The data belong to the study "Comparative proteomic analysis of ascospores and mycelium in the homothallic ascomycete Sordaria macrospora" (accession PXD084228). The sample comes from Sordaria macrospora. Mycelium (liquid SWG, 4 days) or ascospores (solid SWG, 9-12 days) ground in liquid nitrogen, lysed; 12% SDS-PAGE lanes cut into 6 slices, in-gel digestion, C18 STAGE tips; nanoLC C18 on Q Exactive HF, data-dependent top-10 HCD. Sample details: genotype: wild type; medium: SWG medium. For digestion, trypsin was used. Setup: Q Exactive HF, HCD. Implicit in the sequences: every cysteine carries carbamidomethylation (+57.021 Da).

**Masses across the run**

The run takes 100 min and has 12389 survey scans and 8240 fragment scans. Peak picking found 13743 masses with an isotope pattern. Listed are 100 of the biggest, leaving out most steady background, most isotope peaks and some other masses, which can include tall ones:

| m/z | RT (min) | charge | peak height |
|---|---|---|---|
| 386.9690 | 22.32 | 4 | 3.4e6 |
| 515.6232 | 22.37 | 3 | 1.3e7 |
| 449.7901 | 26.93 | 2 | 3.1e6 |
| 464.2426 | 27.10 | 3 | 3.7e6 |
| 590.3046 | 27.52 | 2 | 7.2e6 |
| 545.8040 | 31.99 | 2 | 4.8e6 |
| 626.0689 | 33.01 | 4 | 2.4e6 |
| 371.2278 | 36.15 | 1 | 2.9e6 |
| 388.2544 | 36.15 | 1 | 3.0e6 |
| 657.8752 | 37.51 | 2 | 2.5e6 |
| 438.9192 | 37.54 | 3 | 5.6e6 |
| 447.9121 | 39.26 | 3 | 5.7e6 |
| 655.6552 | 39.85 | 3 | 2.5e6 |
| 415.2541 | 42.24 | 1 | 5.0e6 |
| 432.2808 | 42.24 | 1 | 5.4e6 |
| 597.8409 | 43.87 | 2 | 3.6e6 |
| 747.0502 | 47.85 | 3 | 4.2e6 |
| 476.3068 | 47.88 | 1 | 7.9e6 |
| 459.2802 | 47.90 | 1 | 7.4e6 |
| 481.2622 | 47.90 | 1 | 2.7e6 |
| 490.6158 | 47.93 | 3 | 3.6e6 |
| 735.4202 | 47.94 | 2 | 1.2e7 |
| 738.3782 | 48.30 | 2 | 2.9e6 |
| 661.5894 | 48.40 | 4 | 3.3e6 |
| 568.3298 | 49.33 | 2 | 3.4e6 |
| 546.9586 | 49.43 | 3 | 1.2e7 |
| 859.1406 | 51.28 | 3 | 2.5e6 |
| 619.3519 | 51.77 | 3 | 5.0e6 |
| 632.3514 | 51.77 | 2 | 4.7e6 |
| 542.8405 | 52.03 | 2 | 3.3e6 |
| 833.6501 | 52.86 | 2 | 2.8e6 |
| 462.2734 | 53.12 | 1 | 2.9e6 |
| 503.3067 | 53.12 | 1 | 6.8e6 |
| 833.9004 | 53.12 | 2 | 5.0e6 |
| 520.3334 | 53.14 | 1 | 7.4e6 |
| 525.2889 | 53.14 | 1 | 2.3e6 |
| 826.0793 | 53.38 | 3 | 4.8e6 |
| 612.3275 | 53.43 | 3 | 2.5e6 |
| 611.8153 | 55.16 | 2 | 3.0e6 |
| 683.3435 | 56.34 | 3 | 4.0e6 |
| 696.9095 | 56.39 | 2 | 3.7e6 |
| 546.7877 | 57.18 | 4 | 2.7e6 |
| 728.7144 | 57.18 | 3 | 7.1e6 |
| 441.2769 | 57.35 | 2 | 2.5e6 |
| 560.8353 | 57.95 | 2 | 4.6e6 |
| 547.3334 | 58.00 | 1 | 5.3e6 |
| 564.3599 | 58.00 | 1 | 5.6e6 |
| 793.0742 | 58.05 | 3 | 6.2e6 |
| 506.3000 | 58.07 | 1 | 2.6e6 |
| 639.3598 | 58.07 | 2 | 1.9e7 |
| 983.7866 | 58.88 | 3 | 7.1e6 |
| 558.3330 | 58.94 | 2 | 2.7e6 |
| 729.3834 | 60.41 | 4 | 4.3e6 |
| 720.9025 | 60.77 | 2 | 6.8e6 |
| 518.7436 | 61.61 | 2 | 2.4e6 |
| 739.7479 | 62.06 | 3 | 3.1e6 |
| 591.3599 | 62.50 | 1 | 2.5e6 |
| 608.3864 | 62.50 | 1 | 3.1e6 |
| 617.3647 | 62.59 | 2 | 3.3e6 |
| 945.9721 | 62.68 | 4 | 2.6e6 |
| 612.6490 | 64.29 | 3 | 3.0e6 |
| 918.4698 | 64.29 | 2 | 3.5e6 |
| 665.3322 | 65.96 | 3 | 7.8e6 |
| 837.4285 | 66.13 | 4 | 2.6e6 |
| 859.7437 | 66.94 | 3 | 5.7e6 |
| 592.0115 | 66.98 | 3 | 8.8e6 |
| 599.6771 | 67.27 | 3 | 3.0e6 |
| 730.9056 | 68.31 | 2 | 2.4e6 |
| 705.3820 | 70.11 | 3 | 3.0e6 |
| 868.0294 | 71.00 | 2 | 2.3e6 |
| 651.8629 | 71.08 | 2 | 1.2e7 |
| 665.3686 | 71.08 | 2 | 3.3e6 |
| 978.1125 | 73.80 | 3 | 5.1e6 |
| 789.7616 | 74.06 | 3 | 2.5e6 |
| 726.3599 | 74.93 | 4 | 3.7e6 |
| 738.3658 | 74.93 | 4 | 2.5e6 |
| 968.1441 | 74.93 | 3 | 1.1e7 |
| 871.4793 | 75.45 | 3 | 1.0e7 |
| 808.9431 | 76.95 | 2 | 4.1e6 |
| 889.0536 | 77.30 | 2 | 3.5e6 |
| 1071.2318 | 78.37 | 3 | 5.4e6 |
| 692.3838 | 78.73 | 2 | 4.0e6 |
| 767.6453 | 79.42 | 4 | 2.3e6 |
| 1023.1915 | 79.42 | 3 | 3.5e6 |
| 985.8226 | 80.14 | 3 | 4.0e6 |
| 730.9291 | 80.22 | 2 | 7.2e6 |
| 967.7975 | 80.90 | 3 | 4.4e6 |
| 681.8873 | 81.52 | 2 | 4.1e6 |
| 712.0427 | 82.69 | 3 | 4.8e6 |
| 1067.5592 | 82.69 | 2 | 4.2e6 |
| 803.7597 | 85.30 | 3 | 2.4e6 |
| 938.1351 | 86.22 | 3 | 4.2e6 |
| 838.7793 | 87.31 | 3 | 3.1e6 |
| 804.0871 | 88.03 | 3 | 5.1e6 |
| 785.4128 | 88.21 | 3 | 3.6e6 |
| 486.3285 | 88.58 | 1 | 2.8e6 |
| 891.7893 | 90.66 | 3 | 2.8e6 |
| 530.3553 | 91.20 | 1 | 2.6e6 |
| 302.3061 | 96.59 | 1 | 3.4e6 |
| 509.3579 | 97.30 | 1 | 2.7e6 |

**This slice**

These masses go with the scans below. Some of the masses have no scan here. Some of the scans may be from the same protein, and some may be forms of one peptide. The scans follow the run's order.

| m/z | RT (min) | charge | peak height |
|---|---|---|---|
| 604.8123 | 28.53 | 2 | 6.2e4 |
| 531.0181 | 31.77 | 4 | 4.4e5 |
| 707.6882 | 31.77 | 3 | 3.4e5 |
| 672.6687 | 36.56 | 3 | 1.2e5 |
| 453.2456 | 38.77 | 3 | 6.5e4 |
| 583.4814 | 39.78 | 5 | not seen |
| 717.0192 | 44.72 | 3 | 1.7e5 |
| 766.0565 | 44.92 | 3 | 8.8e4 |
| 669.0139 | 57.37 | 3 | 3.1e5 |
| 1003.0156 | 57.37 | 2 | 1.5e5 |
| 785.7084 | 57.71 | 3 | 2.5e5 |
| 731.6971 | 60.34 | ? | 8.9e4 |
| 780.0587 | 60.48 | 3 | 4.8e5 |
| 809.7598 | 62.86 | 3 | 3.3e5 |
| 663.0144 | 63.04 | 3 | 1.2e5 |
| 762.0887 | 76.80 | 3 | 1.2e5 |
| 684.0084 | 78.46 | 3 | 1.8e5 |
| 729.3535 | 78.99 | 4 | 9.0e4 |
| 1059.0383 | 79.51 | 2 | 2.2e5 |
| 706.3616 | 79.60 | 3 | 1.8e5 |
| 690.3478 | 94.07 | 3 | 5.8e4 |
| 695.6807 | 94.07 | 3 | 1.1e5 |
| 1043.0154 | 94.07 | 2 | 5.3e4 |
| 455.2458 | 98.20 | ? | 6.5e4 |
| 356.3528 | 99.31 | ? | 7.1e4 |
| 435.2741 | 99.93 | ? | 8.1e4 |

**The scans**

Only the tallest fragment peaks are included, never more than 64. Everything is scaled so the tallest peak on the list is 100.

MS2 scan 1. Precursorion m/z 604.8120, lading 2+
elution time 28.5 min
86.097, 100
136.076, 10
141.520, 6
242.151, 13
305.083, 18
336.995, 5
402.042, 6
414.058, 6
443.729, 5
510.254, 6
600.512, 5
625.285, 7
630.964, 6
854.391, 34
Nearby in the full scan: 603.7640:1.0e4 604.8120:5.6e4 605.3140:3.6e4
Matched peaks: 86.097 (imm L/I), 242.151 (b3), 510.254 (y4), 625.285 (y5), 854.391 (y7)
Top candidate: AGIITQDEFSK
Assignment confidence: high, 90%
From: argininosuccinate lyase (SMACR_03590, A0A8S9A7M6)

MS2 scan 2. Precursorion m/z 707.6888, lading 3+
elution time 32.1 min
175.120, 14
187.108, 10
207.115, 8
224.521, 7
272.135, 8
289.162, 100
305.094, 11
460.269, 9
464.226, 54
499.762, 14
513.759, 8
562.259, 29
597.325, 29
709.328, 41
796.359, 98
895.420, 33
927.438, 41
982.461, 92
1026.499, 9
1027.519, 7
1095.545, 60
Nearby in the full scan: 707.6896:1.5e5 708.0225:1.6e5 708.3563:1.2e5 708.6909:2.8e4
Matched peaks: 175.120 (y1), 187.108 (internal SV), 272.135 (y2-NH3), 289.162 (y2), 460.269 (b4), 464.226 (b8++), 513.759 (b9++), 562.259 (y5), 597.325 (b5), 709.328 (y6), 796.359 (y7), 927.438 (b8), 982.461 (y9), 1095.545 (y10)
Top candidate: RFVGHTNDVLSVSFSADNR
Assignment confidence: very high, 99%
From: Guanine nucleotide-binding protein subunit beta-like protein (SMACR_07639, A0A8S9A073)

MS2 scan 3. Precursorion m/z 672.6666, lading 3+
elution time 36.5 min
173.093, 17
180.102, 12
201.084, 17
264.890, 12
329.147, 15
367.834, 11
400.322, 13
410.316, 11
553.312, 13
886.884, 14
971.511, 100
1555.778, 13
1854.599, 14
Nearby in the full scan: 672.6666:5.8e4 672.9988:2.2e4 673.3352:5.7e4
Matched peaks: 173.093 (a2), 201.084 (b2), 329.147 (b3), 553.312 (y4), 971.511 (y8)
Top candidate: AEQEIDVIM[+15.9949]PGYTHLQR
Assignment confidence: high, 90%
From: argininosuccinate lyase (SMACR_03590, A0A8S9A7M6)

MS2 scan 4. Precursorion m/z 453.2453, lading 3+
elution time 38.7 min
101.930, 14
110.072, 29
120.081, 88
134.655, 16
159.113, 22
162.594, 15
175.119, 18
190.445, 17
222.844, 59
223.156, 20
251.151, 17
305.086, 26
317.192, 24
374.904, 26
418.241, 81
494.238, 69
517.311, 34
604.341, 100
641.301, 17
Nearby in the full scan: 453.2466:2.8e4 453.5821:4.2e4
Matched peaks: 110.072 (imm H), 120.081 (imm F), 175.119 (y1), 223.156 (a2), 251.151 (b2), 317.192 (y3), 418.241 (y4), 494.238 (b4), 517.311 (y5), 604.341 (y6), 641.301 (b5)
Top candidate: HLQDFLSVTAAR
Assignment confidence: very high, 99%
From: argininosuccinate lyase (SMACR_03590, A0A8S9A7M6)

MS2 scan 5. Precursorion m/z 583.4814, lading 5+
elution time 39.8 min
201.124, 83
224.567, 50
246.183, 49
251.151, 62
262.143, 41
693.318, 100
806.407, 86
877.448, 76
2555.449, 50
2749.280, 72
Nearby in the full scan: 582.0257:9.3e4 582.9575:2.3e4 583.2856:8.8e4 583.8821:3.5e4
Matched peaks: 201.124 (internal IS), 251.151 (b2), 262.143 (y2), 693.318 (y6), 806.407 (y7), 877.448 (y8)
Top candidate: LHGHSHIVSDCVISSDGAYALSASWDK picked at isotope +1
Assignment confidence: low, 60%
From: Guanine nucleotide-binding protein subunit beta-like protein (SMACR_07639, A0A8S9A073), if the peptide is right

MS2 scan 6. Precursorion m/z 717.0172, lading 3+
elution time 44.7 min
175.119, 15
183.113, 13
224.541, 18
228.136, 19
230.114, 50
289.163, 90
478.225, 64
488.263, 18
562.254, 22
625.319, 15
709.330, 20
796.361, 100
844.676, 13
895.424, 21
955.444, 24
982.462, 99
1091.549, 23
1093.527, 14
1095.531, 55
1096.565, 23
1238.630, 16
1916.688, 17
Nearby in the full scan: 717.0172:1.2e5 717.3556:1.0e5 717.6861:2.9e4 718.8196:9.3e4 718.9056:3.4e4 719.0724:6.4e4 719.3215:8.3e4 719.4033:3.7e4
Against scan 2, this peptide measures about 27.99 Da heavier. Shared peaks include scan 2's y1, y2, y5, y6, y7 and y9. Moved by the same mass, divided by the ion's charge: scan 2's b4 to 488.263, b5 to 625.319, b8 to 955.444, b8++ to 478.225.
Matched peaks: 175.119 (y1), 289.163 (y2), 478.225 (b8++), 488.263 (b4), 562.254 (y5), 625.319 (b5), 709.330 (y6), 796.361 (y7), 895.424 (y8), 955.444 (b8), 982.462 (y9)
Top candidate: [+27.9949]-RFVGHTNDVLSVSFSADNR
Assignment confidence: high, 85%
From: Guanine nucleotide-binding protein subunit beta-like protein (SMACR_07639, A0A8S9A073)

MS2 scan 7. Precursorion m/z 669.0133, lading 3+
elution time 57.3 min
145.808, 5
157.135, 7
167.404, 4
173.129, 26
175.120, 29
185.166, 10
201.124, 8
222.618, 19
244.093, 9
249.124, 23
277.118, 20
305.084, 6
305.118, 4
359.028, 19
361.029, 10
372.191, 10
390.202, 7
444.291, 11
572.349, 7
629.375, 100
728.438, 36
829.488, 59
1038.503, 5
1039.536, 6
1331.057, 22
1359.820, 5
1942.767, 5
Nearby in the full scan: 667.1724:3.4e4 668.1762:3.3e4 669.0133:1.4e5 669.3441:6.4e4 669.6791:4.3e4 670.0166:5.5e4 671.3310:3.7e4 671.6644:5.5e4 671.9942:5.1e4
Matched peaks: 173.129 (internal TV-CO), 175.120 (y1), 201.124 (internal TV), 244.093 (internal NE), 249.124 (a2), 277.118 (b2), 372.191 (b3-H2O), 390.202 (b3), 444.291 (y4), 572.349 (y5), 629.375 (y6), 728.438 (y7), 829.488 (y8)
Top candidate: EFLVNEEDTVTVGQGIVR
Assignment confidence: high, 90%
From: dihydrolipoyllysine-residue succinyltransferase (SMACR_08326, A0A8S8ZL88)

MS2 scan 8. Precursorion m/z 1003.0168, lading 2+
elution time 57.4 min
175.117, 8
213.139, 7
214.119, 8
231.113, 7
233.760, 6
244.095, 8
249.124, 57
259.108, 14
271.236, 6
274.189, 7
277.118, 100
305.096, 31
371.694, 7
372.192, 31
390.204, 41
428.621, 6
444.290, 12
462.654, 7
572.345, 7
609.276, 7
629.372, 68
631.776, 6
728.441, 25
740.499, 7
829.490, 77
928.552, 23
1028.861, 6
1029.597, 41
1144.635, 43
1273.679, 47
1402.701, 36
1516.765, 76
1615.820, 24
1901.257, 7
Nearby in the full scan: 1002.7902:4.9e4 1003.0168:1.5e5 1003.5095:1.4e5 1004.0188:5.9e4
Same neutral mass as scan 7, at another charge and at about the same time. Shared peaks include scan 7's b2, b3, y1, y4, y5, y6, y7 and y8.
Matched peaks: 175.117 (y1), 214.119 (internal VN), 249.124 (a2), 259.108 (b2-H2O), 274.189 (y2), 277.118 (b2), 372.192 (b3-H2O), 390.204 (b3), 444.290 (y4), 572.345 (y5), 629.372 (y6), 728.441 (y7), 829.490 (y8), 928.552 (y9), 1029.597 (y10), 1144.635 (y11), 1273.679 (y12), 1402.701 (y13), 1516.765 (y14), 1615.820 (y15)
Top candidate: EFLVNEEDTVTVGQGIVR
Assignment confidence: very high, 99%
From: dihydrolipoyllysine-residue succinyltransferase (SMACR_08326, A0A8S8ZL88)

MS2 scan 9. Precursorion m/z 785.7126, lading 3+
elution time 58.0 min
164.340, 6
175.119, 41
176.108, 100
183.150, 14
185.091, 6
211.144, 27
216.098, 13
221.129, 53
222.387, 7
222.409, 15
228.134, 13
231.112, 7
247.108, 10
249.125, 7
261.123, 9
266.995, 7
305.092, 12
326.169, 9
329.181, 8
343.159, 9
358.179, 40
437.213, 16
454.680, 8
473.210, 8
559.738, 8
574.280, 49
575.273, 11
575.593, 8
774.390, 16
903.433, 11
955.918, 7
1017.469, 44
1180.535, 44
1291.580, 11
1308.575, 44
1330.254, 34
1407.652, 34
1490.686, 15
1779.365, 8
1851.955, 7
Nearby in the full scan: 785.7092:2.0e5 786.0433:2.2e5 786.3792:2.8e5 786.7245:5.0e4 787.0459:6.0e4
Matched peaks: 175.119 (y1), 183.150 (internal PL-CO), 211.144 (internal PL), 216.098 (internal TGG), 221.129 (a2), 228.134 (internal VQ), 231.112 (b2-H2O), 249.125 (b2), 326.169 (internal LDP), 329.181 (internal TGGL), 343.159 (internal GGLD), 358.179 (internal PLM[+15.9949]), 437.213 (y3), 574.280 (y4), 774.390 (y6), 903.433 (y7), 1017.469 (y8), 1180.535 (y9), 1291.580 (y10-NH3), 1308.575 (y10), 1407.652 (y11)
Top candidate: FTGGLDPLM[+15.9949]VQYNESIHFDR
Assignment confidence: very high, 99%
From: argininosuccinate lyase (SMACR_03590, A0A8S9A7M6)

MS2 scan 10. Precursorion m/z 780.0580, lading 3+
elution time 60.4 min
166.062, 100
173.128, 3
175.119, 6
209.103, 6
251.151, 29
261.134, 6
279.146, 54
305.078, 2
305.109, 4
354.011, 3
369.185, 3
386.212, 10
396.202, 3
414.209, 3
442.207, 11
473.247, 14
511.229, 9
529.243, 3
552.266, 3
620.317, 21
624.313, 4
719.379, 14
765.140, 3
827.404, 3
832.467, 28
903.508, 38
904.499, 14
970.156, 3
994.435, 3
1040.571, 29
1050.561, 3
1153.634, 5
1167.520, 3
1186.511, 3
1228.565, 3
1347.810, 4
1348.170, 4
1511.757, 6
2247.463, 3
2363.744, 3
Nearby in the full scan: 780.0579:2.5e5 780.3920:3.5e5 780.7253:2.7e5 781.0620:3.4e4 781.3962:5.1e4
Matched peaks: 166.062 (b1), 175.119 (y1), 209.103 (internal HA), 251.151 (a2), 261.134 (b2-H2O), 279.146 (b2), 369.185 (y3-NH3), 386.212 (y3), 414.209 (b7++), 442.207 (b3), 473.247 (y4), 511.229 (b4-H2O), 529.243 (b4), 620.317 (y5), 624.313 (b5-H2O), 719.379 (y6), 827.404 (b7), 832.467 (y7), 903.508 (y8), 1040.571 (y9), 1153.634 (y10), 1167.520 (b10-H2O), 1511.757 (y13)
Top candidate: [+27.9949]-HLYSLNANDEIHALVFSPNR
Assignment confidence: high, 90%
From: Guanine nucleotide-binding protein subunit beta-like protein (SMACR_07639, A0A8S9A073)

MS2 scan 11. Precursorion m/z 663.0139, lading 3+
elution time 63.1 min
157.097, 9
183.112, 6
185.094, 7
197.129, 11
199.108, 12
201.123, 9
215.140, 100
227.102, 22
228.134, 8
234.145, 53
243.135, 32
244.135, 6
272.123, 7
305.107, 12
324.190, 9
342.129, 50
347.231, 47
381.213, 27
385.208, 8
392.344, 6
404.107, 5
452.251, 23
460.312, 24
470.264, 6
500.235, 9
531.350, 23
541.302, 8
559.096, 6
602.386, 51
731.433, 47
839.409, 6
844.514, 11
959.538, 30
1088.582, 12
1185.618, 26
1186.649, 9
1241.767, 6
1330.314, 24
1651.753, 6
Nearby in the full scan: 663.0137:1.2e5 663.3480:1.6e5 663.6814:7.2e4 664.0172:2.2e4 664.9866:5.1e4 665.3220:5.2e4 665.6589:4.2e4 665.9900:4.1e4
Matched peaks: 157.097 (internal VG), 183.112 (internal LS-H2O), 185.094 (internal SP), 199.108 (internal PE-CO), 201.123 (internal LS), 215.140 (a2), 227.102 (internal PE), 228.134 (internal VGA), 234.145 (y2), 243.135 (b2), 272.123 (internal SSP), 324.190 (b3-H2O), 342.129 (internal PED), 347.231 (y3), 381.213 (b4-H2O), 385.208 (internal LEAA), 452.251 (b5-H2O), 460.312 (y4), 470.264 (b5), 531.350 (y5), 541.302 (b6), 602.386 (y6), 731.433 (y7), 844.514 (y8), 959.538 (y9), 1088.582 (y10), 1185.618 (y11)
Top candidate: EIVGAASSSPEDLEAAILSK
Assignment confidence: very high, 99%
From: Saccharopine dehydrogenase [NADP(+), L-glutamate-forming] (SMACR_02595, A0A8S9A061)

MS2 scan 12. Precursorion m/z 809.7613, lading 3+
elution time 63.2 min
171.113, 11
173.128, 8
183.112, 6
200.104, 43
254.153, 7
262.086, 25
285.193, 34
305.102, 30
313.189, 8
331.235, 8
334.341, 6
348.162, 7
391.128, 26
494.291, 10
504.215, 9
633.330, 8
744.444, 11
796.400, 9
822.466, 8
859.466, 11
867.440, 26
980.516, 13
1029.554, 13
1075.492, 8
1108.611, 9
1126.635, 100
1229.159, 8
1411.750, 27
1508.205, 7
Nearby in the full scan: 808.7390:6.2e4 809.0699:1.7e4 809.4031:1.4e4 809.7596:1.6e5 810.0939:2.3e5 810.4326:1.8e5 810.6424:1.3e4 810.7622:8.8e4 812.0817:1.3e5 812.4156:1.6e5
Matched peaks: 171.113 (internal GI), 200.104 (b3), 262.086 (internal M[+15.9949]N), 285.193 (a4), 313.189 (b4), 331.235 (y3), 348.162 (internal TVM[+15.9949]), 391.128 (internal M[+15.9949]NE), 494.291 (y4), 504.215 (internal M[+15.9949]NEI), 744.444 (y6), 859.466 (y7), 1029.554 (y9), 1108.611 (y10-H2O), 1126.635 (y10), 1411.750 (y13)
Top candidate: AAGITVM[+15.9949]NEIGLDPGIDHLYAIK
Assignment confidence: high, 90%
From: Saccharopine dehydrogenase [NADP(+), L-glutamate-forming] (SMACR_02595, A0A8S9A061)

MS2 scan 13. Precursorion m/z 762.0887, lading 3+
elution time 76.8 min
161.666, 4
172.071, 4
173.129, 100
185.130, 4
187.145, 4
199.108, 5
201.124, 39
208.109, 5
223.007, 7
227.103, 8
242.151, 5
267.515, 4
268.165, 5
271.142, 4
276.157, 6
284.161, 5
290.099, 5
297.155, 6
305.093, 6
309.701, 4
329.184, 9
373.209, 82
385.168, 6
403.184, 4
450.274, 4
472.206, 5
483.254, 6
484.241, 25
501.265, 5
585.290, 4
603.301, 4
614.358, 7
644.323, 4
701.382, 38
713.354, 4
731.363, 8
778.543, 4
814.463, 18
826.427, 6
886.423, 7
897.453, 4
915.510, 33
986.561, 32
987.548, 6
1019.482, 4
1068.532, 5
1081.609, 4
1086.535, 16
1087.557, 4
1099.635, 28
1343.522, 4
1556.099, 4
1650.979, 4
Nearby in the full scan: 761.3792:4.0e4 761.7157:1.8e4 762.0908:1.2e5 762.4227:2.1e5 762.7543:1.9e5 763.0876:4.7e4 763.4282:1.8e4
Matched peaks: 172.071 (internal NG), 173.129 (a2), 185.130 (internal IA), 199.108 (internal PE-CO), 201.124 (b2), 227.103 (internal PE), 242.151 (internal IQ), 271.142 (internal NGV), 276.157 (y2), 290.099 (internal SDS), 329.184 (internal SIQ), 373.209 (y3), 385.168 (b4-H2O), 403.184 (b4), 472.206 (b5-H2O), 483.254 (y4-H2O), 484.241 (y4-NH3), 501.265 (y4), 585.290 (b6-H2O), 603.301 (b6), 614.358 (y5), 701.382 (y6), 713.354 (b7-H2O), 731.363 (b7), 814.463 (y7), 826.427 (b8-H2O), 897.453 (b9-H2O), 915.510 (y8), 986.561 (y9), 1068.532 (b11-H2O), 1081.609 (y10-H2O), 1086.535 (b11), 1099.635 (y10)
Top candidate: TVSDSIQIANGVLATLSIQPEK
Assignment confidence: very high, 99%
From: argininosuccinate lyase (SMACR_03590, A0A8S9A7M6)

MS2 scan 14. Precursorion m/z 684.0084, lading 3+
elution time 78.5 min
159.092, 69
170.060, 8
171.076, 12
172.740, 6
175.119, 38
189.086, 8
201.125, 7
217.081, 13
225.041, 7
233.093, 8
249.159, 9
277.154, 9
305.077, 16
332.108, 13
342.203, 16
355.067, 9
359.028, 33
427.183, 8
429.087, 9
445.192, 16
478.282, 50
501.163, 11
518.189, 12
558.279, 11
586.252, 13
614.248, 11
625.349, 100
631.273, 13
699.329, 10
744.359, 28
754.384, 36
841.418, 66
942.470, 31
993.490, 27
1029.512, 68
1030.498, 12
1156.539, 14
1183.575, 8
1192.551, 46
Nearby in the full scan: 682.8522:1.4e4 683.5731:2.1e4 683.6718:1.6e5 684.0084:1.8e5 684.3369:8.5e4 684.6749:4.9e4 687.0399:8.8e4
Matched peaks: 159.092 (imm W), 171.076 (internal ST-H2O), 175.119 (y1), 189.086 (internal ST), 217.081 (internal SE), 249.159 (internal IY-CO), 277.154 (internal IY), 332.108 (internal SED), 342.203 (internal DLI), 445.192 (internal SEDL), 478.282 (y4), 518.189 (b4), 625.349 (y5), 631.273 (b5), 744.359 (b6), 754.384 (y6), 841.418 (y7), 942.470 (y8), 1029.512 (y9), 1192.551 (y10)
Top candidate: WSEDLIIYSTSEFGFVR picked at isotope +1
Assignment confidence: very high, 99%
From: argininosuccinate lyase (SMACR_03590, A0A8S9A7M6)

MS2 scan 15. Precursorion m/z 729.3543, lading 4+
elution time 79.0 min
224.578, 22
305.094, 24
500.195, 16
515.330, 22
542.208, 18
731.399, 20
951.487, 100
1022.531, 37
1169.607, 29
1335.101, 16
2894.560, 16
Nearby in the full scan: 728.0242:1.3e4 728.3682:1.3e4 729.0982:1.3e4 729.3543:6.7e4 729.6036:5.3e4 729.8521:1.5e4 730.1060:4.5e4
Matched peaks: 515.330 (y4), 731.399 (y6), 951.487 (y8), 1022.531 (y9), 1169.607 (y10)
Top candidate: EPECVSLAWSADGQTLFAGYTDNIIR picked at isotope +1
Assignment confidence: low, 60%
From: Guanine nucleotide-binding protein subunit beta-like protein (SMACR_07639, A0A8S9A073), if the peptide is right

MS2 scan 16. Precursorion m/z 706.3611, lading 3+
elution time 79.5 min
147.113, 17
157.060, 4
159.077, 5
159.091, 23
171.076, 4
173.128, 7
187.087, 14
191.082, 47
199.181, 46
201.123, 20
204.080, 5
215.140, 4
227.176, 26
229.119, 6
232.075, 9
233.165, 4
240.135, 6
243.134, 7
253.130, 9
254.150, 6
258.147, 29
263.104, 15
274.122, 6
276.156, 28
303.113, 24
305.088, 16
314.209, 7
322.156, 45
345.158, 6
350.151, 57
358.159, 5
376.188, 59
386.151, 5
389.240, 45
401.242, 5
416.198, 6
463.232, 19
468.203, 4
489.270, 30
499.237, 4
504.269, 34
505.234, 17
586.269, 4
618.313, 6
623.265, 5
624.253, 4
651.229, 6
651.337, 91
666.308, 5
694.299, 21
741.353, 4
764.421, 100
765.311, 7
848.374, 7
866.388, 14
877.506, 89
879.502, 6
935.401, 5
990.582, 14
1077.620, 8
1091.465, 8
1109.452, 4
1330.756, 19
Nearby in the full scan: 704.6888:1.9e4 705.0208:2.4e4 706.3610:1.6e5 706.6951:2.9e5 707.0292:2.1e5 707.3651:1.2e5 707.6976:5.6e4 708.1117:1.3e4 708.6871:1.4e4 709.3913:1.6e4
Matched peaks: 147.113 (y1), 159.091 (imm W), 173.128 (internal SI-CO), 199.181 (internal II-CO), 201.123 (internal SI), 204.080 (internal CA-CO), 215.140 (internal LE-CO), 227.176 (internal II), 229.119 (internal DL), 232.075 (internal CA), 243.134 (internal LE), 258.147 (y2-H2O), 263.104 (internal FD), 274.122 (internal LC), 276.156 (y2), 303.113 (internal CAA), 314.209 (internal SII), 322.156 (a2), 345.158 (internal LCA), 350.151 (b2), 358.159 (internal DLE), 376.188 (internal IFD), 389.240 (y3), 401.242 (internal SSII), 416.198 (internal LCAA), 463.232 (b3), 489.270 (internal IIFD), 504.269 (y4), 505.234 (internal FDLE), 623.265 (b4), 651.337 (y5), 666.308 (a5), 694.299 (b5), 764.421 (y6), 848.374 (b7-H2O), 866.388 (b7), 877.506 (y7), 935.401 (b8-H2O), 990.582 (y8), 1077.620 (y9)
Top candidate: YWLCAATSSSIIIFDLEK
Assignment confidence: very high, 99%
From: Guanine nucleotide-binding protein subunit beta-like protein (SMACR_07639, A0A8S9A073)

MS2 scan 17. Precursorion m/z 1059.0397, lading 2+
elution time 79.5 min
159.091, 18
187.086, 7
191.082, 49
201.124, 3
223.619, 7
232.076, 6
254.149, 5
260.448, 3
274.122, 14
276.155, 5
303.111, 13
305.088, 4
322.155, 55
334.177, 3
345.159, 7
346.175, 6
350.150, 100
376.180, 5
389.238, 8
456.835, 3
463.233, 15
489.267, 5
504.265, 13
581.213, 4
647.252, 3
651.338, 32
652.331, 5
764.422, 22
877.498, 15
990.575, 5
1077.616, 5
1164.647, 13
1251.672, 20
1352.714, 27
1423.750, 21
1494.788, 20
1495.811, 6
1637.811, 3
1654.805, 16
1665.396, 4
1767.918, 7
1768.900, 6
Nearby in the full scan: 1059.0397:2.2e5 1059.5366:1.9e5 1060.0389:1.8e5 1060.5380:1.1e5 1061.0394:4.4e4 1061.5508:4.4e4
Same neutral mass as scan 16, in a different charge state and at about the same time. Recurring here: scan 16's y2, y3, y4, y5, y6, y7, y8 and y9.
Matched peaks: 159.091 (imm W), 201.124 (internal SI), 232.076 (internal CA), 274.122 (internal LC), 276.155 (y2), 303.111 (internal CAA), 322.155 (a2), 345.159 (internal LCA), 350.150 (b2), 389.238 (y3), 463.233 (b3), 489.267 (internal IIFD), 504.265 (y4), 651.338 (y5), 764.422 (y6), 877.498 (y7), 990.575 (y8), 1077.616 (y9), 1164.647 (y10), 1251.672 (y11), 1352.714 (y12), 1423.750 (y13), 1494.788 (y14), 1637.811 (y15-NH3), 1654.805 (y15), 1767.918 (y16)
Top candidate: YWLCAATSSSIIIFDLEK
Assignment confidence: very high, 99%
From: Guanine nucleotide-binding protein subunit beta-like protein (SMACR_07639, A0A8S9A073)

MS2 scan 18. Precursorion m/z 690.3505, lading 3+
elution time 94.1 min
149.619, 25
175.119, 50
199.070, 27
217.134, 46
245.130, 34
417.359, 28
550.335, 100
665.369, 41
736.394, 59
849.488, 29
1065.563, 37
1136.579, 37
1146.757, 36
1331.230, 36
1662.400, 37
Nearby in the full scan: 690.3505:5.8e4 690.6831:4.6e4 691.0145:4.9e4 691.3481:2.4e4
Matched peaks: 175.119 (y1), 199.070 (b2-H2O), 217.134 (internal PF-CO), 245.130 (internal PF), 550.335 (y4), 665.369 (y5), 736.394 (y6), 849.488 (y7), 1065.563 (y9), 1136.579 (y10)
Top candidate: ESLDPFMLATDLADYLVR
Assignment confidence: high, 90%
From: argininosuccinate lyase (SMACR_03590, A0A8S9A7M6)

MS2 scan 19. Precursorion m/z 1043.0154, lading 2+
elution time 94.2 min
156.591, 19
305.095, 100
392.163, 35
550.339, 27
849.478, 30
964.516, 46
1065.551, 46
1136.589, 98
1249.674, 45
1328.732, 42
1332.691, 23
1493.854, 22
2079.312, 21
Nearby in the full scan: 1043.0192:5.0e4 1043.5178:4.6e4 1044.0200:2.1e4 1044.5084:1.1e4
Relative to scan 18, this peptide measures about 15.99 Da heavier. Recurring here: that scan's y7, y9 and y10.
Matched peaks: 392.163 (internal PFM[+15.9949]), 849.478 (y7), 1065.551 (y9), 1136.589 (y10), 1249.674 (y11)
Top candidate: ESLDPFM[+15.9949]LATDLADYLVR
Assignment confidence: high, 90%
From: argininosuccinate lyase (SMACR_03590, A0A8S9A7M6)

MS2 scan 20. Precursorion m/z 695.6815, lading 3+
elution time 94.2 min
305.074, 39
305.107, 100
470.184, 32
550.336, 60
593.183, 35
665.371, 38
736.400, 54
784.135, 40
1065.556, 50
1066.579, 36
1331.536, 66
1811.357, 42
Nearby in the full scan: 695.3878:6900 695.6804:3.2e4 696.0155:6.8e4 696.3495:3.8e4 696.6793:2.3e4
Against scan 18, this peptide measures about 15.99 Da heavier. Shared peaks include that scan's y4, y5, y6 and y9.
Matched peaks: 550.336 (y4), 665.371 (y5), 736.400 (y6), 1065.556 (y9)
Top candidate: ESLDPFM[+15.9949]LATDLADYLVR
Assignment confidence: low, 60%
From: argininosuccinate lyase (SMACR_03590, A0A8S9A7M6), if the peptide is right

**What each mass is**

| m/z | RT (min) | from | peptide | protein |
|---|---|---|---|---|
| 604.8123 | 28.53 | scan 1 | AGIITQDEFSK | argininosuccinate lyase (A0A8S9A7M6) |
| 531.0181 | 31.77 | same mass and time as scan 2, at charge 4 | RFVGHTNDVLSVSFSADNR | Guanine nucleotide-binding protein subunit beta-like protein (A0A8S9A073) |
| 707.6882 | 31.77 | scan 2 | RFVGHTNDVLSVSFSADNR | Guanine nucleotide-binding protein subunit beta-like protein (A0A8S9A073) |
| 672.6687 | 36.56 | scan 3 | AEQEIDVIM[+15.9949]PGYTHLQR | argininosuccinate lyase (A0A8S9A7M6) |
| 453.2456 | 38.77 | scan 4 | HLQDFLSVTAAR | argininosuccinate lyase (A0A8S9A7M6) |
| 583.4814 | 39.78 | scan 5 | LHGHSHIVSDCVISSDGAYALSASWDK picked at isotope +1 (uncertain) | Guanine nucleotide-binding protein subunit beta-like protein (A0A8S9A073), if the peptide is right |
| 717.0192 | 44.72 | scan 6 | [+27.9949]-RFVGHTNDVLSVSFSADNR | Guanine nucleotide-binding protein subunit beta-like protein (A0A8S9A073) |
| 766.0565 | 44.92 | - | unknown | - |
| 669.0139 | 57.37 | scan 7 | EFLVNEEDTVTVGQGIVR | dihydrolipoyllysine-residue succinyltransferase (A0A8S8ZL88) |
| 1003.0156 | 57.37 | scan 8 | EFLVNEEDTVTVGQGIVR | dihydrolipoyllysine-residue succinyltransferase (A0A8S8ZL88) |
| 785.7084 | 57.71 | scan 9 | FTGGLDPLM[+15.9949]VQYNESIHFDR | argininosuccinate lyase (A0A8S9A7M6) |
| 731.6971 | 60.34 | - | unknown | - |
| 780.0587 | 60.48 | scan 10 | [+27.9949]-HLYSLNANDEIHALVFSPNR | Guanine nucleotide-binding protein subunit beta-like protein (A0A8S9A073) |
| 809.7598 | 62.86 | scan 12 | AAGITVM[+15.9949]NEIGLDPGIDHLYAIK | Saccharopine dehydrogenase [NADP(+), L-glutamate-forming] (A0A8S9A061) |
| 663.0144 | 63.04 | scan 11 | EIVGAASSSPEDLEAAILSK | Saccharopine dehydrogenase [NADP(+), L-glutamate-forming] (A0A8S9A061) |
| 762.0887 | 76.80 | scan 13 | TVSDSIQIANGVLATLSIQPEK | argininosuccinate lyase (A0A8S9A7M6) |
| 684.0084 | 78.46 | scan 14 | WSEDLIIYSTSEFGFVR picked at isotope +1 | argininosuccinate lyase (A0A8S9A7M6) |
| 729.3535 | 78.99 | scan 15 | EPECVSLAWSADGQTLFAGYTDNIIR picked at isotope +1 (uncertain) | Guanine nucleotide-binding protein subunit beta-like protein (A0A8S9A073), if the peptide is right |
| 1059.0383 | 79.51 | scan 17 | YWLCAATSSSIIIFDLEK | Guanine nucleotide-binding protein subunit beta-like protein (A0A8S9A073) |
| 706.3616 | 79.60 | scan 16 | YWLCAATSSSIIIFDLEK | Guanine nucleotide-binding protein subunit beta-like protein (A0A8S9A073) |
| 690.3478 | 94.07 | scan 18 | ESLDPFMLATDLADYLVR | argininosuccinate lyase (A0A8S9A7M6) |
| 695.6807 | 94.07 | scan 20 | ESLDPFM[+15.9949]LATDLADYLVR (uncertain) | argininosuccinate lyase (A0A8S9A7M6), if the peptide is right |
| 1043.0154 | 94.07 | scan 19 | ESLDPFM[+15.9949]LATDLADYLVR | argininosuccinate lyase (A0A8S9A7M6) |
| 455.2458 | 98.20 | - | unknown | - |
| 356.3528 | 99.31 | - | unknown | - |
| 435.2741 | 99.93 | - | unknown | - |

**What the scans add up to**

- Scans 1, 3, 4, 9, 13, 14, 18 and 19: 7 peptides of argininosuccinate lyase (SMACR_03590, A0A8S9A7M6). These scans cover residues 17-36, 56-66, 141-169, 262-278, 344-365 and 368-385 of its 466 residues. Scan 20 may belong here too.
- Scans 2, 6, 10, 16 and 17: 3 peptides of Guanine nucleotide-binding protein subunit beta-like protein (SMACR_07639, A0A8S9A073). These scans cover residues 100-118 and 226-263 of its 316 residues. Scans 5 and 15 may belong here too.
- Scans 11 and 12: 2 peptides of Saccharopine dehydrogenase [NADP(+), L-glutamate-forming] (SMACR_02595, A0A8S9A061). These scans cover residues 107-129 and 277-296 of its 440 residues.